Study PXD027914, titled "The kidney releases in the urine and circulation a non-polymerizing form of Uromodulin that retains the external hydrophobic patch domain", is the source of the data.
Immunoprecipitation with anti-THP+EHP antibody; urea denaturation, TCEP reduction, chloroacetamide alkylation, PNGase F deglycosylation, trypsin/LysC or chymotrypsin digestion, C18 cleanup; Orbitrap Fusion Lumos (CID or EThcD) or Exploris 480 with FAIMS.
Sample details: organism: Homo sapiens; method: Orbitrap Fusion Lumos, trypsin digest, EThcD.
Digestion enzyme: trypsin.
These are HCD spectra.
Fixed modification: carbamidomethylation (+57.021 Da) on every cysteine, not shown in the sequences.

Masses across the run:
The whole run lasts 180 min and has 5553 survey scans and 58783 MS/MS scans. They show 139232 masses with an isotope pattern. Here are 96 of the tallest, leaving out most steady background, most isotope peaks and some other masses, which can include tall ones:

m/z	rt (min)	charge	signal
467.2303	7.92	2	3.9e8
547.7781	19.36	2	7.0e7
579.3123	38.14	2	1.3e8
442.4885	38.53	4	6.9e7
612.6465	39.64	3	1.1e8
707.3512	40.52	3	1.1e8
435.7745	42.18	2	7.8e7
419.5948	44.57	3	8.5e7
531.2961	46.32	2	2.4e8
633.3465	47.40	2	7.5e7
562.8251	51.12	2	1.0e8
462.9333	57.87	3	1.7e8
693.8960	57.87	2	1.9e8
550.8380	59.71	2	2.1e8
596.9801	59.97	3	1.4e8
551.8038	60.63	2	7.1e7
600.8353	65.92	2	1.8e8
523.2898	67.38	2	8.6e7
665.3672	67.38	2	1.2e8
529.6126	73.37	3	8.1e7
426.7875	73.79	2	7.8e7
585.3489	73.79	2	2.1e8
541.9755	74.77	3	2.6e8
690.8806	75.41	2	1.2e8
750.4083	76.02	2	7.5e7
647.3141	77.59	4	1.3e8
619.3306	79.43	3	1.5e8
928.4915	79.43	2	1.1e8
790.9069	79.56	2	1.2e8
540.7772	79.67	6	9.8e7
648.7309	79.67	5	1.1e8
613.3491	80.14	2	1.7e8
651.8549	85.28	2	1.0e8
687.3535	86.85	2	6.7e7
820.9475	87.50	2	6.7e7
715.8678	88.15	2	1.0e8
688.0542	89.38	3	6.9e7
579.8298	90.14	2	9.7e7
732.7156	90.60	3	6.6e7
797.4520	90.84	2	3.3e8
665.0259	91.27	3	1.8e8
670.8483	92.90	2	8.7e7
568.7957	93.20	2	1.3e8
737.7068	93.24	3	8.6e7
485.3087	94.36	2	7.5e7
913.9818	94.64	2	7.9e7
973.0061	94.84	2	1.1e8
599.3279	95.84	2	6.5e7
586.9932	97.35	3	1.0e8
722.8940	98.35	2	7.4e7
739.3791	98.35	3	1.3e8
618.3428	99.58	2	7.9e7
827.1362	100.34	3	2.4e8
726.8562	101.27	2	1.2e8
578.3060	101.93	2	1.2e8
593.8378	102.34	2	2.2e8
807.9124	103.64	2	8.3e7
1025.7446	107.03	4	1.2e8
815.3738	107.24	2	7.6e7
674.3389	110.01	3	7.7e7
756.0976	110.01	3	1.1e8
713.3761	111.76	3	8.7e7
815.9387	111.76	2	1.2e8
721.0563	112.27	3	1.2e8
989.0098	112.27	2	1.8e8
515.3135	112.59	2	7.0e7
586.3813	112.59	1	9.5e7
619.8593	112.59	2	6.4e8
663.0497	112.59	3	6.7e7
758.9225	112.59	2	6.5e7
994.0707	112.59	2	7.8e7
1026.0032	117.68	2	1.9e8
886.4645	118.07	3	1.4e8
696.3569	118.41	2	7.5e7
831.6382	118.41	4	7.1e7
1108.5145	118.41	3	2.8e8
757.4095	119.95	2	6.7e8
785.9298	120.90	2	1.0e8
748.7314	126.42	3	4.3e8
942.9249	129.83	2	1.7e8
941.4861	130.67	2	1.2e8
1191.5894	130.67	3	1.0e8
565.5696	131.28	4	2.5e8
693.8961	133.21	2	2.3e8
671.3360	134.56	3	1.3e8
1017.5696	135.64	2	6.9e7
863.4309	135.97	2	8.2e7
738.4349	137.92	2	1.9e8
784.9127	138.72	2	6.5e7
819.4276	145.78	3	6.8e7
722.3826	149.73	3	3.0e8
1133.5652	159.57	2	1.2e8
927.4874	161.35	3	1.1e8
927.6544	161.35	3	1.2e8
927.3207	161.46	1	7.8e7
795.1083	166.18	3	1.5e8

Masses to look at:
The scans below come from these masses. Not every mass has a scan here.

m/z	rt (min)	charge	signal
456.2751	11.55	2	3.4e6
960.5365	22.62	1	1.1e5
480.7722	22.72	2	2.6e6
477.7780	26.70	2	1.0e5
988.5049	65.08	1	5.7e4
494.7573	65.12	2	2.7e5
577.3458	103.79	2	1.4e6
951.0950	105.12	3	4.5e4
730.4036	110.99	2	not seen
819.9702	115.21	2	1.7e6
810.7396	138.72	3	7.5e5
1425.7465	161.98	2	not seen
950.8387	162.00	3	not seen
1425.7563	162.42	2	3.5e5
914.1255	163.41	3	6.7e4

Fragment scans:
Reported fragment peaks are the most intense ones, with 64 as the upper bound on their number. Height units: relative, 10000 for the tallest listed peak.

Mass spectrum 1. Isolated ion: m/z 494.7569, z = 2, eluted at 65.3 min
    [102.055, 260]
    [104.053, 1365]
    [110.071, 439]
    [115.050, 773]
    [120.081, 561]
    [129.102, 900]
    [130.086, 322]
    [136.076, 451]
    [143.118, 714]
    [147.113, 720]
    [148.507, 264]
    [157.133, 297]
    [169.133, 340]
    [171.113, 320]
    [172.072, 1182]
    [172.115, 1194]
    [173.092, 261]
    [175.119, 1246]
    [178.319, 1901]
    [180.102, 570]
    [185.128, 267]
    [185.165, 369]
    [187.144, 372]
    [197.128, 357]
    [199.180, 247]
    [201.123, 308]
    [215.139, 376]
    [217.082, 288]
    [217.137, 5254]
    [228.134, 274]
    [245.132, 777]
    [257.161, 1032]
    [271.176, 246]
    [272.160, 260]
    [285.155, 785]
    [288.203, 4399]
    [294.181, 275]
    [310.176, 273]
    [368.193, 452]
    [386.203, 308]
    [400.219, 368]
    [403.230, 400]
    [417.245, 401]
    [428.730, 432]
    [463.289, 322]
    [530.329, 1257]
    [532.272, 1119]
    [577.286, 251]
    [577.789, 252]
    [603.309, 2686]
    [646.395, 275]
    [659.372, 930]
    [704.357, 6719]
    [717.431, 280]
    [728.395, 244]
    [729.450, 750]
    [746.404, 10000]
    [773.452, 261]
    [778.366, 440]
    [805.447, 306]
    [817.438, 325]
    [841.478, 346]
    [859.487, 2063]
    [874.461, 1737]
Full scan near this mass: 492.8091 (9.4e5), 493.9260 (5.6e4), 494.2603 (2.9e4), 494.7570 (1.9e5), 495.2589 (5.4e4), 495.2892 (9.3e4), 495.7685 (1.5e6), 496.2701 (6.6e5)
Annotated peaks:
175.119 y(1)
288.203 y(2)
417.245 y(3)
603.309 y(5)
704.357 y(6)
817.438 y(7)
874.461 y(8)
172.072 b(2)
285.155 b(3)
386.203 b(4)
271.176 y(2)-NH3
400.219 y(3)-NH3
428.730 y(8)-H2O++
368.193 b(4)-H2O
257.161 a(3)
272.160 int GLT
102.055 imm(E)
Matches:
* NGLTDAELR | very high, 98%

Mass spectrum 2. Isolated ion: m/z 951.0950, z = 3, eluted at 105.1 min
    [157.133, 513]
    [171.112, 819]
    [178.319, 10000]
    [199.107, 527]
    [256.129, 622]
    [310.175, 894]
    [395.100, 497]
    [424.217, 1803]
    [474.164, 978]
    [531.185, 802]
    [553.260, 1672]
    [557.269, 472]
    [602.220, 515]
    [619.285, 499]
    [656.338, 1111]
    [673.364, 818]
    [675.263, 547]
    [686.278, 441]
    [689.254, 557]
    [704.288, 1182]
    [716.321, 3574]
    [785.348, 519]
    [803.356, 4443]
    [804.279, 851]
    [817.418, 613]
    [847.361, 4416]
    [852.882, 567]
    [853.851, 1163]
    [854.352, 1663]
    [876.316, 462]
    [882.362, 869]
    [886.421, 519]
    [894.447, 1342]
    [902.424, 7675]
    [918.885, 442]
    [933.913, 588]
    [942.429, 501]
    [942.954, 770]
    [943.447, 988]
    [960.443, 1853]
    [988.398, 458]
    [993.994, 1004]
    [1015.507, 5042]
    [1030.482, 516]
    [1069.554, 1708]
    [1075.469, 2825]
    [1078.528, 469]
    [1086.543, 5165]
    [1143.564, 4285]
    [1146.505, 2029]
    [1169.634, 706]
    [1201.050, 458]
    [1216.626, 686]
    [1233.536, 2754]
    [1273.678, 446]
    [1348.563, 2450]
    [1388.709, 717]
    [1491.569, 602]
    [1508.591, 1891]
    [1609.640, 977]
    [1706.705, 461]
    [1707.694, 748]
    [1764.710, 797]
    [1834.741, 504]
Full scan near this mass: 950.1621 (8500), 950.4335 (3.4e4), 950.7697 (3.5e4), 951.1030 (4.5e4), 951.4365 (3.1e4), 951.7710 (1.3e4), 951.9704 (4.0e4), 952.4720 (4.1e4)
Annotated peaks:
310.175 y(2)
424.217 y(3)
553.260 y(4)
716.321 y(5)
847.361 y(6)
960.443 y(7)
1075.469 y(8)
1146.505 y(9)
1233.536 y(10)
1348.563 y(11)
1508.591 y(12)
1609.640 y(13)
1706.705 y(14)
853.851 y(14)++
882.362 y(15)++
1834.741 y(16)
704.288 b(6)
803.356 b(7)
902.424 b(8)
1015.507 b(9)
1086.543 b(10)
1143.564 b(11)
942.429 y(7)-H2O
1491.569 y(12)-NH3
686.278 b(6)-H2O
785.348 b(7)-H2O
171.112 int PT-CO
199.107 int PT
256.129 int GPT
474.164 int PTCD
854.352 y(14)++ iso1
1707.694 y(14) iso1
Matches:
* KGEMEEVVIAGPTCDSADIMYENYK as its M+2 isotope | very high, 99%

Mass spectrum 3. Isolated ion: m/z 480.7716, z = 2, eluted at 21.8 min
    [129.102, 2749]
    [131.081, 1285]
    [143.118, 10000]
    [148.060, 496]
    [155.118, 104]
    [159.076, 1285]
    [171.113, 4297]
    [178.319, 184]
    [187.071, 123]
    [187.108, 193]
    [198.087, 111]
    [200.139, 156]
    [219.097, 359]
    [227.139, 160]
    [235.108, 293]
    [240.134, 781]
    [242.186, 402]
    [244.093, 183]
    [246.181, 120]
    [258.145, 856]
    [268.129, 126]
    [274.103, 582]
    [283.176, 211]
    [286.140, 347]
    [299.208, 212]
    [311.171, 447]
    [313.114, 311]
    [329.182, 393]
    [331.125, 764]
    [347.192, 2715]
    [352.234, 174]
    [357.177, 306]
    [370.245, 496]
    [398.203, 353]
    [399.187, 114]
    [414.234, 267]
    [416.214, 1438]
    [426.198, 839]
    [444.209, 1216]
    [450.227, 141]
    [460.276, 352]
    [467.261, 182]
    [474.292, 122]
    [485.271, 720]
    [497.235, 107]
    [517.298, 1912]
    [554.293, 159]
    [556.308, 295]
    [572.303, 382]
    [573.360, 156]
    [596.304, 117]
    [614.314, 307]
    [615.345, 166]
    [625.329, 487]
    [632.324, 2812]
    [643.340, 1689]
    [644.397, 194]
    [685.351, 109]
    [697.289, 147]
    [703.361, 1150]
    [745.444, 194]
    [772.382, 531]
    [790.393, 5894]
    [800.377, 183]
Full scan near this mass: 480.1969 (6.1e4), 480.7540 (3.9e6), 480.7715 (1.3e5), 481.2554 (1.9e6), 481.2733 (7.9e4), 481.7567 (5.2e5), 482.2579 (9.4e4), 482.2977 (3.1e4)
Annotated peaks:
246.181 y(2)
474.292 y(4)
573.360 y(5)
644.397 y(6)
745.444 y(7)
129.102 y(1)-H2O
198.087 b(3)-H2O
Matches:
* GSATAVVEVK | high, 90%
Likely interfering peptide: AVSADGLKAE, 2+, precursor 480.75. Ions: y(1) 148.060, b(2) 171.113, y(2) 219.097, b(3) 258.145, b(4) 329.182, y(3) 347.192, b(5) 444.209, y(4) 460.276, y(5) 517.298, b(7) 614.314, y(6) 632.324, y(7) 703.361, y(8) 790.393

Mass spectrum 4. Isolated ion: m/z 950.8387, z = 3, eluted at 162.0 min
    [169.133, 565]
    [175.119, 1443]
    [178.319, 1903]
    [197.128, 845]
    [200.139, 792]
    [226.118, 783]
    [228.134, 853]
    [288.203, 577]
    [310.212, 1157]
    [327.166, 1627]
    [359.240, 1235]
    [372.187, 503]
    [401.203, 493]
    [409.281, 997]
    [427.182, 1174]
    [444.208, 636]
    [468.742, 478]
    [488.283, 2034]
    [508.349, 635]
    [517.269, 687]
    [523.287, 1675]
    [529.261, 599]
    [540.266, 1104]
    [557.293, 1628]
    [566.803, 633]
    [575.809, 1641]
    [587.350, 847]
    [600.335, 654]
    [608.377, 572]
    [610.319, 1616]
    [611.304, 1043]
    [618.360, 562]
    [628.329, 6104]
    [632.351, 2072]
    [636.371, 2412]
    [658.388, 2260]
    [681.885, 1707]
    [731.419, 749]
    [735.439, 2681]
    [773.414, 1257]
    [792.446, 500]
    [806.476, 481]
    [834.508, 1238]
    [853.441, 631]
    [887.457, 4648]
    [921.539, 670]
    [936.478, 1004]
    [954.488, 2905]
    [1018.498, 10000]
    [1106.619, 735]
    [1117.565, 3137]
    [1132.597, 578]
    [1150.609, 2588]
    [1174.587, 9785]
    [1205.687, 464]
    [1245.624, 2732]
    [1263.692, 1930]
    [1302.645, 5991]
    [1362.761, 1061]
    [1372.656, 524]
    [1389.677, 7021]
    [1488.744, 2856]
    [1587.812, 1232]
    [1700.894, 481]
Annotated peaks:
175.119 y(1)
288.203 y(2)
359.240 y(3)
488.283 y(4)
587.350 y(5)
658.388 y(6)
773.414 y(7)
887.457 y(8)
1018.498 y(9)
1117.565 y(10)
1174.587 y(11)
1245.624 y(12)
1302.645 y(13)
1389.677 y(14)
1488.744 y(15)
1587.812 y(16)
1700.894 y(17)
228.134 b(2)
444.208 b(4)
557.293 b(5)
628.329 b(6)
853.441 b(8)
954.488 b(9)
1150.609 b(11)
1263.692 b(12)
1362.761 b(13)
1372.656 y(14)-NH3
427.182 b(4)-NH3
540.266 b(5)-NH3
610.319 b(6)-H2O
611.304 b(6)-NH3
936.478 b(9)-H2O
1132.597 b(11)-H2O
200.139 a(2)
600.335 a(6)
169.133 int PV-CO
197.128 int PV
226.118 int PQ
310.212 int PVL
327.166 int PQT
401.203 int TDLA
409.281 int PVLV
508.349 int PVLVV
523.287 int PQTPV
636.371 int PQTPVL
Matches:
* QVTDLAPQTPVLVVSGAGVMNDAVEALR | low, 50%
* QVTDLAPQTPVIVVSGAGVMNDAVEALR | low, 50%

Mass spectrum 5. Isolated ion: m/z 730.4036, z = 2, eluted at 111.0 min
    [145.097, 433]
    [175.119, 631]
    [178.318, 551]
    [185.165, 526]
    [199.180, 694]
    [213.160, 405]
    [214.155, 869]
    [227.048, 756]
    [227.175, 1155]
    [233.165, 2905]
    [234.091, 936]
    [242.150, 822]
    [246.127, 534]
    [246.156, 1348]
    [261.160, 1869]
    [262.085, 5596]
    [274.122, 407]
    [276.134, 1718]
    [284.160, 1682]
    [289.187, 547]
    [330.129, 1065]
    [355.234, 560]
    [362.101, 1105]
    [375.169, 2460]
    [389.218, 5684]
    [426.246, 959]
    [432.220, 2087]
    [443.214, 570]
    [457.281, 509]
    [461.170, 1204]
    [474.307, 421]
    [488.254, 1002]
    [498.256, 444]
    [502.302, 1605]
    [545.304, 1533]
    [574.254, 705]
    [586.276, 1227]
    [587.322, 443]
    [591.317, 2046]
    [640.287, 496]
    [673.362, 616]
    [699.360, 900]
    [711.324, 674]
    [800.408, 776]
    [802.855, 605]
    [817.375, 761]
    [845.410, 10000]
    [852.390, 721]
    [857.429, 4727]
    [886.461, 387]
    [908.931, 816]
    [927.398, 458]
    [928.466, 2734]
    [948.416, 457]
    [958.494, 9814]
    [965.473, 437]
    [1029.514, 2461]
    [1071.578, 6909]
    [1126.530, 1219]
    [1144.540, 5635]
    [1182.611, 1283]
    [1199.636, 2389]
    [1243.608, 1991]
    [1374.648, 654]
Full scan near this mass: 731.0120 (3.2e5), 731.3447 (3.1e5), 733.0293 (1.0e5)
Annotated peaks:
175.119 y(1)
246.156 y(2)
432.220 y(4)
545.304 y(5)
673.362 y(6)
845.410 y(8)
958.494 y(9)
1071.578 y(10)
1199.636 y(11)
261.160 b(2)
389.218 b(3)
502.302 b(4)
1182.611 y(11)-NH3
591.317 y(11)-H2O++
233.165 a(2)
474.307 a(4)
199.180 int LL-CO
214.155 int QL-CO
227.175 int LL
242.150 int QL
276.134 int FQ
355.234 int QLL
Matches:
* LFQLLDGQLGEAR | high, 90%
Likely interfering peptide: TCILVDDMVDTAGTLCHAAK, 3+, precursor 731.01. Ions: b(2) 262.085, y(3) 289.187, b(3) 375.169, y(4) 426.246, b(4) 488.254, y(5) 586.276, b(5) 587.322, y(6) 699.360, y(7) 800.408, b(7) 817.375, y(8) 857.429, y(9) 928.466, b(8) 948.416, y(10) 1029.514, y(11) 1144.540, y(12) 1243.608, y(13) 1374.648

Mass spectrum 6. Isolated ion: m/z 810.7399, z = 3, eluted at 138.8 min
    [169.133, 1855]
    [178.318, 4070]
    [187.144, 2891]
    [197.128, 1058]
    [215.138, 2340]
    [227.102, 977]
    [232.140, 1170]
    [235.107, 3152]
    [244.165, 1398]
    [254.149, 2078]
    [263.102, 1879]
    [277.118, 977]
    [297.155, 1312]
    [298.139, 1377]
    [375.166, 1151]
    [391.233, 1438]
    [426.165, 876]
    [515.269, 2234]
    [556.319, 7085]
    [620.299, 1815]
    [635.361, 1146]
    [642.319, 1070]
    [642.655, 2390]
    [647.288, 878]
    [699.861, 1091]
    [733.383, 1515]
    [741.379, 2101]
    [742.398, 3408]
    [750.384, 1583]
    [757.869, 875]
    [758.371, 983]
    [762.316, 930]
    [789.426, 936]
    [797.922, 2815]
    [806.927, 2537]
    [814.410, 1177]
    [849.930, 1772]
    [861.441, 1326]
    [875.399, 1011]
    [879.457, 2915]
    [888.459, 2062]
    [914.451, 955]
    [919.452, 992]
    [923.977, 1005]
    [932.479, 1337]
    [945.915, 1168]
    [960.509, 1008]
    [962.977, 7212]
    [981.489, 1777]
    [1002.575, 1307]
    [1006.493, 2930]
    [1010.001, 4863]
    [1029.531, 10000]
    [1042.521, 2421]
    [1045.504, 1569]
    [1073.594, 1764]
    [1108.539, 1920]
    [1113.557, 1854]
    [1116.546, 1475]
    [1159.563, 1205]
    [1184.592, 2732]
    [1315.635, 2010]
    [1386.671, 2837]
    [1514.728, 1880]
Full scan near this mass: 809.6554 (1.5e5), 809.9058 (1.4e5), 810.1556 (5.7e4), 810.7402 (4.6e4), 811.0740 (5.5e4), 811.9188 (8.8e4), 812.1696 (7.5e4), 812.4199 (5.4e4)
Annotated peaks:
556.319 y(5)
742.398 y(6)
879.457 y(7)
1042.521 y(8)
1113.557 y(9)
1184.592 y(10)
1315.635 y(11)
1386.671 y(12)
1514.728 y(13)
757.869 y(13)++
814.410 y(14)++
849.930 y(15)++
914.451 y(16)++
962.977 y(17)++
1006.493 y(18)++
1108.539 y(20)++
215.138 b(2)
197.128 b(2)-H2O
254.149 b(3)-H2O
187.144 a(2)
244.165 a(3)
227.102 int PE
235.107 int FS
298.139 int PEA
758.371 y(13)++ iso1
Matches:
* ITGFSPEALQAMAAYHWPGNIR | very high, 99%
Likely interfering peptide: LRLPDFFIHSGDTIYADGPVPAQLTTEGGR, 4+, precursor 811.67. Ions: y(2) 232.140, y(6) 620.299, y(7) 733.383, y(8) 861.441, y(9) 932.479, b(8) 1002.575, y(10) 1029.531

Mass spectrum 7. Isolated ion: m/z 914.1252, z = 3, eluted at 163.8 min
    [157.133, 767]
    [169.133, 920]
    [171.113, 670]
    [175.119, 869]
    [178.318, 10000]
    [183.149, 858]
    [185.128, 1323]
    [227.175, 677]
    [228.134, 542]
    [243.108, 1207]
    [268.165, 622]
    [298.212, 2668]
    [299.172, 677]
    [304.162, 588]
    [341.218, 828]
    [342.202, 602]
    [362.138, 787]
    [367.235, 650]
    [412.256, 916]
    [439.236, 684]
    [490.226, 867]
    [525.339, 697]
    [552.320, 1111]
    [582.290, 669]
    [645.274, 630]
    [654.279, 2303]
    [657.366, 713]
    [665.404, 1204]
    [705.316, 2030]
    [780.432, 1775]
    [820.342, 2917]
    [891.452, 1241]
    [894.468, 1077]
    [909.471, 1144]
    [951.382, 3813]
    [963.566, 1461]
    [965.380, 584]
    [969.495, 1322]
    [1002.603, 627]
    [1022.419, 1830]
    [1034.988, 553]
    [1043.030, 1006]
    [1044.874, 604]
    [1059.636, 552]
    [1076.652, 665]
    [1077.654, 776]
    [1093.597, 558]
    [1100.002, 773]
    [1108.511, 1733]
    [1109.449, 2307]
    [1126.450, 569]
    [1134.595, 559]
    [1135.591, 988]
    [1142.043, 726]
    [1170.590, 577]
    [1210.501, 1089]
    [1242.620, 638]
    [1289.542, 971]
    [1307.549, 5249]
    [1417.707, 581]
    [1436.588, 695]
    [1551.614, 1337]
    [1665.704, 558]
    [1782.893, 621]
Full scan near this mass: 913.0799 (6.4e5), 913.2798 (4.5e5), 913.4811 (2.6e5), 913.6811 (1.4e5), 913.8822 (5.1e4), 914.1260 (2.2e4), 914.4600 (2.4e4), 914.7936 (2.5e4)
Annotated peaks:
175.119 y(1)
304.162 y(2)
490.226 y(4)
705.316 y(6)
820.342 y(7)
951.382 y(8)
1022.419 y(9)
1109.449 y(10)
1210.501 y(11)
1307.549 y(12)
654.279 y(12)++
1436.588 y(13)
1551.614 y(14)
1108.511 y(20)++
185.128 b(2)
298.212 b(3)
525.339 b(5)
963.566 b(9)
1076.652 b(10)
1289.542 y(12)-H2O
645.274 y(12)-H2O++
1100.002 y(20)-NH3++
157.133 a(2)
227.175 int LL
228.134 int LN
341.218 int LLN
342.202 int LLD
439.236 int PPML
552.320 int PPMLL
665.404 int PPMLLL
1077.654 b(10) iso1
Matches:
* ALLLNPPMLLLDEPTSAMDNTGEER | very high, 99%

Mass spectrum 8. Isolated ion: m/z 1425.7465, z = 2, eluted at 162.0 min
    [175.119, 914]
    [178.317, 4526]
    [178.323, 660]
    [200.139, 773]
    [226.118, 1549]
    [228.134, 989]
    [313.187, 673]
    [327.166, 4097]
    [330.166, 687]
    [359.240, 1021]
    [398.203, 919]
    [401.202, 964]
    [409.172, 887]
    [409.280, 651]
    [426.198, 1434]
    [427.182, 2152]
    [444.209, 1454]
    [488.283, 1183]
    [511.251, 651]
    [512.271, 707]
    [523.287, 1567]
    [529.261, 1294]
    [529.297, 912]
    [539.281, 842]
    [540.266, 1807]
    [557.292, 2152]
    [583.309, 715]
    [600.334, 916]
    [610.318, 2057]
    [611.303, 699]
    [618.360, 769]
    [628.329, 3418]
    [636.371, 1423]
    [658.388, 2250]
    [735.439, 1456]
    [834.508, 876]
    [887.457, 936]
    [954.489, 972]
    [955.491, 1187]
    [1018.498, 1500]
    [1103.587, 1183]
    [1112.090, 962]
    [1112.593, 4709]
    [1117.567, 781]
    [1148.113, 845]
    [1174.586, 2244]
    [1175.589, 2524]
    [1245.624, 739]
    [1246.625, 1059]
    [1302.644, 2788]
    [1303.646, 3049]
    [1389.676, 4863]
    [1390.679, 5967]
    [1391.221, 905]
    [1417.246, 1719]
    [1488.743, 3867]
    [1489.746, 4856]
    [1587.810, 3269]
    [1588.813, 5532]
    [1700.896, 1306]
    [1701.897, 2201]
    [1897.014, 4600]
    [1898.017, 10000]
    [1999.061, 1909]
Annotated peaks:
175.119 y(1)
359.240 y(3)
488.283 y(4)
658.388 y(6)
887.457 y(8)
1018.498 y(9)
1117.567 y(10)
1174.586 y(11)
1245.624 y(12)
1302.644 y(13)
1389.676 y(14)
1488.743 y(15)
1587.810 y(16)
1700.896 y(17)
1897.014 y(19)
1112.090 y(22)++
228.134 b(2)
444.209 b(4)
557.292 b(5)
628.329 b(6)
954.489 b(9)
1103.587 y(22)-NH3++
426.198 b(4)-H2O
427.182 b(4)-NH3
539.281 b(5)-H2O
540.266 b(5)-NH3
610.318 b(6)-H2O
611.303 b(6)-NH3
200.139 a(2)
529.297 a(5)
600.334 a(6)
1417.246 precursor-NH3++
226.118 int PQ
327.166 int PQT
330.166 int TDL
398.203 int APQT
401.202 int TDLA
409.280 int PVLV
523.287 int PQTPV
636.371 int PQTPVL
1175.589 y(11) iso1
1246.625 y(12) iso1
1303.646 y(13) iso1
1390.679 y(14) iso1
1489.746 y(15) iso1
1588.813 y(16) iso1
1701.897 y(17) iso1
1898.017 y(19) iso1
Matches:
* QVTDLAPQTPVLVVSGAGVMNDAVEALR | low, 45%
* QVTDLAPQTPVIVVSGAGVMNDAVEALR | low, 45%

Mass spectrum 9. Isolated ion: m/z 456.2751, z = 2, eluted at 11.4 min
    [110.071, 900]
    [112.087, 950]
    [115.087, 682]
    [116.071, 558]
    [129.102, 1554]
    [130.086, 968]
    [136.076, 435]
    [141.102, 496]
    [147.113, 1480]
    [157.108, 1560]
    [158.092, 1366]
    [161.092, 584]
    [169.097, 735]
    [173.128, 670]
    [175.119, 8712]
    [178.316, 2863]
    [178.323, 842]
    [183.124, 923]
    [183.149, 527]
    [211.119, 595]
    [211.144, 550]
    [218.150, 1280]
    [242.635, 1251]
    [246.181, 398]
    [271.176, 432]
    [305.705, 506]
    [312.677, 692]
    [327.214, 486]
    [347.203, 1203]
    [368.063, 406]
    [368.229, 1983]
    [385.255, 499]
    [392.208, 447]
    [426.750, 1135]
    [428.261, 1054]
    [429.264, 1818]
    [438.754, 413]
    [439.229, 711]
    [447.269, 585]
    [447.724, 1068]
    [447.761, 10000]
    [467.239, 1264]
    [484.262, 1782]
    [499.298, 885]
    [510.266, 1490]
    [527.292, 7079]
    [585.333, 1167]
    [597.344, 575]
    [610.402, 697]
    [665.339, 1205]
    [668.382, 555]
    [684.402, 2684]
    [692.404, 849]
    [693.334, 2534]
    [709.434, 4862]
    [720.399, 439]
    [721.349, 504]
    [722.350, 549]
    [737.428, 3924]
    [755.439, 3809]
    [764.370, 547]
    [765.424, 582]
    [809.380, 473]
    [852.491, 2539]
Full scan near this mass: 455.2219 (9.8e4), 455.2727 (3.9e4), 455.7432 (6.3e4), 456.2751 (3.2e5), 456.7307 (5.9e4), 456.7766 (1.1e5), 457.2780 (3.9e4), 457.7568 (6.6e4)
Annotated peaks:
175.119 y(1)
385.255 y(3)
585.333 y(5)
684.402 y(6)
755.439 y(7)
327.214 b(3)
527.292 b(5)
312.677 b(6)++
737.428 b(7)
157.108 y(1)-H2O
158.092 y(1)-NH3
271.176 y(2)-NH3
368.229 y(3)-NH3
211.119 b(2)-NH3
439.229 b(4)-NH3
510.266 b(5)-NH3
720.399 b(7)-NH3
499.298 a(5)
709.434 a(7)
447.269 precursor-H2O++
447.761 precursor-NH3++
141.102 int AP-CO
169.097 int AP
183.149 int PL-CO
211.144 int PL
112.087 imm(R-NH3)
Matches:
* RAVEAPLR | very high, 99%

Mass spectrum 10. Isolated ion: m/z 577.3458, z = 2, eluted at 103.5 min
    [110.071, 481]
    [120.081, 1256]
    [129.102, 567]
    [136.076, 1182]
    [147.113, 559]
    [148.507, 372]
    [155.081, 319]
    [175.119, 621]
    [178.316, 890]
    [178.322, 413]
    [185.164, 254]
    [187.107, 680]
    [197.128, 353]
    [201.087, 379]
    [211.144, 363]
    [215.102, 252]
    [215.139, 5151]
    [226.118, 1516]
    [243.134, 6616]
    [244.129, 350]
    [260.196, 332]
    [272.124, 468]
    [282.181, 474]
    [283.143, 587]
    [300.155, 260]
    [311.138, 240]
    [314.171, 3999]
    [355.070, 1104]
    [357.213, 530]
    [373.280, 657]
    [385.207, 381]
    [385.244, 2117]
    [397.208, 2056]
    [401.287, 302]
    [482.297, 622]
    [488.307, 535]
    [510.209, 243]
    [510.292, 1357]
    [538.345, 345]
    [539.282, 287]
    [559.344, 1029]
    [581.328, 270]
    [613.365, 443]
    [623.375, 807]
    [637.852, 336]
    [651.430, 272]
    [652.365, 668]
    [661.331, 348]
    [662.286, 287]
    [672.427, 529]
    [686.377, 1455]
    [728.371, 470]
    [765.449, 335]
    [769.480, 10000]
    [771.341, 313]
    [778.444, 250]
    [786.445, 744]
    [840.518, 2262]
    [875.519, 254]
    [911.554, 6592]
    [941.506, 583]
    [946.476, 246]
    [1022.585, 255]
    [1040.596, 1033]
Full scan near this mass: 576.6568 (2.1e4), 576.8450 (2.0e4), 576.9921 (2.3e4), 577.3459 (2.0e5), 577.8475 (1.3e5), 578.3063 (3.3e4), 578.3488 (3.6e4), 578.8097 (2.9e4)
Annotated peaks:
147.113 y(1)
260.196 y(2)
373.280 y(3)
488.307 y(4)
559.344 y(5)
672.427 y(6)
769.480 y(7)
385.244 y(7)++
840.518 y(8)
911.554 y(9)
1040.596 y(10)
243.134 b(2)
314.171 b(3)
385.207 b(4)
129.102 y(1)-H2O
1022.585 y(10)-H2O
215.139 a(2)
357.213 a(4)
201.087 int EA
211.144 int PL
272.124 int EAA
282.181 int APL
300.155 int LAD
397.208 int PLAD
510.292 int PLADI
623.375 int PLADIL
Matches:
* LEAAPLADILK | very high, 99%

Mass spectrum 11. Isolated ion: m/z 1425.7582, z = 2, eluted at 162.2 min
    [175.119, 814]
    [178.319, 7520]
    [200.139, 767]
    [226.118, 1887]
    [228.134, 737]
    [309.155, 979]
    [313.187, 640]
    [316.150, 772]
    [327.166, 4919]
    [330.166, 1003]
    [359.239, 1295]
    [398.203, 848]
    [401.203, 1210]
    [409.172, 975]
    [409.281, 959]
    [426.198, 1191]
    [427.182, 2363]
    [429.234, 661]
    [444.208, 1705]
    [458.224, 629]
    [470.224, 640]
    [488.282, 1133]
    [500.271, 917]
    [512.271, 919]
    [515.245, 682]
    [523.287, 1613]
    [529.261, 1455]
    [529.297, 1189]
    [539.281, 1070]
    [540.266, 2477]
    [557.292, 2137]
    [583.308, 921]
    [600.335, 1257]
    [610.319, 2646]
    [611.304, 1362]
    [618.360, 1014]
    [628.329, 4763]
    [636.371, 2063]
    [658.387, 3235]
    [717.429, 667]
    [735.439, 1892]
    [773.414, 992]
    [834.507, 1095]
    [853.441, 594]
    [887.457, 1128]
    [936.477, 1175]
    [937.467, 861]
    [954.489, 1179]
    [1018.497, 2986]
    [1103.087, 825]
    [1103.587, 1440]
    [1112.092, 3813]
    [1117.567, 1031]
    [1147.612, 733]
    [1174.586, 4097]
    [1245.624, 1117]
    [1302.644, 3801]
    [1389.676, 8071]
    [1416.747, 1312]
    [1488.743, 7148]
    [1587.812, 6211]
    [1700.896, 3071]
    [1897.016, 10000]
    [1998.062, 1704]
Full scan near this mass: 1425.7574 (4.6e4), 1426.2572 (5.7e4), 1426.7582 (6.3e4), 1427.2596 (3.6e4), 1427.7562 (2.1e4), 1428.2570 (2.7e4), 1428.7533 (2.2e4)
Annotated peaks:
175.119 y(1)
359.239 y(3)
488.282 y(4)
658.387 y(6)
773.414 y(7)
887.457 y(8)
1018.497 y(9)
1117.567 y(10)
1174.586 y(11)
1245.624 y(12)
1302.644 y(13)
1389.676 y(14)
1488.743 y(15)
1587.812 y(16)
1700.896 y(17)
1897.016 y(19)
1998.062 y(20)
1112.092 y(22)++
1147.612 y(23)++
228.134 b(2)
444.208 b(4)
557.292 b(5)
628.329 b(6)
853.441 b(8)
954.489 b(9)
1103.087 y(22)-H2O++
1103.587 y(22)-NH3++
426.198 b(4)-H2O
427.182 b(4)-NH3
539.281 b(5)-H2O
540.266 b(5)-NH3
610.319 b(6)-H2O
611.304 b(6)-NH3
936.477 b(9)-H2O
937.467 b(9)-NH3
200.139 a(2)
529.297 a(5)
600.335 a(6)
1416.747 precursor-H2O++
226.118 int PQ
309.155 int PQT-H2O
316.150 int VTD
327.166 int PQT
330.166 int TDL
398.203 int APQT
401.203 int TDLA
409.281 int PVLV
429.234 int VTDL
523.287 int PQTPV
636.371 int PQTPVL
Matches:
* QVTDLAPQTPVLVVSGAGVMNDAVEALR | low, 50%
* QVTDLAPQTPVIVVSGAGVMNDAVEALR | low, 50%

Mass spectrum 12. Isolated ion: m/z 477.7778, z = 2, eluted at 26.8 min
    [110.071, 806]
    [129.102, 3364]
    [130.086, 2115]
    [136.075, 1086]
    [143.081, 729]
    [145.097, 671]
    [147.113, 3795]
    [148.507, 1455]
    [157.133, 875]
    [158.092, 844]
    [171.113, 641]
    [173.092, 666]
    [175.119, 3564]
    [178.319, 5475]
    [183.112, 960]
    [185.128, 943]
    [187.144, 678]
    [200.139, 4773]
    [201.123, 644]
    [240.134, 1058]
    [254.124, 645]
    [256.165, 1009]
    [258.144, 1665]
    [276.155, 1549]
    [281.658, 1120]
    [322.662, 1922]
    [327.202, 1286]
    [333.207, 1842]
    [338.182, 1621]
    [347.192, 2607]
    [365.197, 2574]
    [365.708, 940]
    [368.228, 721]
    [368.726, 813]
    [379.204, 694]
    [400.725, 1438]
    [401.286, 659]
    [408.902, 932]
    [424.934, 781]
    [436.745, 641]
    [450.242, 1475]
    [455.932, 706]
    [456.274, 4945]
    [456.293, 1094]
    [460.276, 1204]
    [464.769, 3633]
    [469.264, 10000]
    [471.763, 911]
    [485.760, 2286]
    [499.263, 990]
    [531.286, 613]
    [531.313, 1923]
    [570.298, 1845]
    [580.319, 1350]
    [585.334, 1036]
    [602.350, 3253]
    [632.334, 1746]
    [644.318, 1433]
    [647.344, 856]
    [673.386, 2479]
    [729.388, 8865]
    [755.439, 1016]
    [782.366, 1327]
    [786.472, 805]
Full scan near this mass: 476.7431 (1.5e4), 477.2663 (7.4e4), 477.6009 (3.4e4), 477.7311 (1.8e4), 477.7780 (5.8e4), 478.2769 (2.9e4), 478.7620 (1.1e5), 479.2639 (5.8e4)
Relative to scan 9, this peptide measures about 43.01 Da heavier. The peaks in common include that scan's y(1), y(5) and y(7). Shifted by that mass: that scan's b(5) to 570.298.
Annotated peaks:
175.119 y(1)
456.293 y(4)
585.334 y(5)
755.439 y(7)
499.263 b(4)
570.298 b(5)
158.092 y(1)-NH3
368.228 y(3)-NH3
254.124 b(2)-NH3
469.264 precursor-NH3++
Matches:
* (+43.01)-RAVEAPLR | moderate, 65%

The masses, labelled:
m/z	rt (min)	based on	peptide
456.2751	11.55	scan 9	RAVEAPLR
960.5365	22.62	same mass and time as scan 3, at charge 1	GSATAVVEVK
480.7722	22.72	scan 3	GSATAVVEVK
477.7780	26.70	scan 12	(+43.01)-RAVEAPLR (uncertain)
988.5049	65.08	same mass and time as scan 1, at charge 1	NGLTDAELR
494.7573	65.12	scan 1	NGLTDAELR
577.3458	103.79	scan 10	LEAAPLADILK
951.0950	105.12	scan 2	KGEMEEVVIAGPTCDSADIMYENYK as its M+2 isotope
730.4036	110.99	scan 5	LFQLLDGQLGEAR
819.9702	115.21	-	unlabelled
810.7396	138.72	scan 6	ITGFSPEALQAMAAYHWPGNIR
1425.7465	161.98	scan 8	QVTDLAPQTPVLVVSGAGVMNDAVEALR (I or L uncertain)
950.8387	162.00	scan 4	QVTDLAPQTPVLVVSGAGVMNDAVEALR (I or L uncertain)
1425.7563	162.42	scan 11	QVTDLAPQTPVLVVSGAGVMNDAVEALR (I or L uncertain)
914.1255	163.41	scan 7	ALLLNPPMLLLDEPTSAMDNTGEER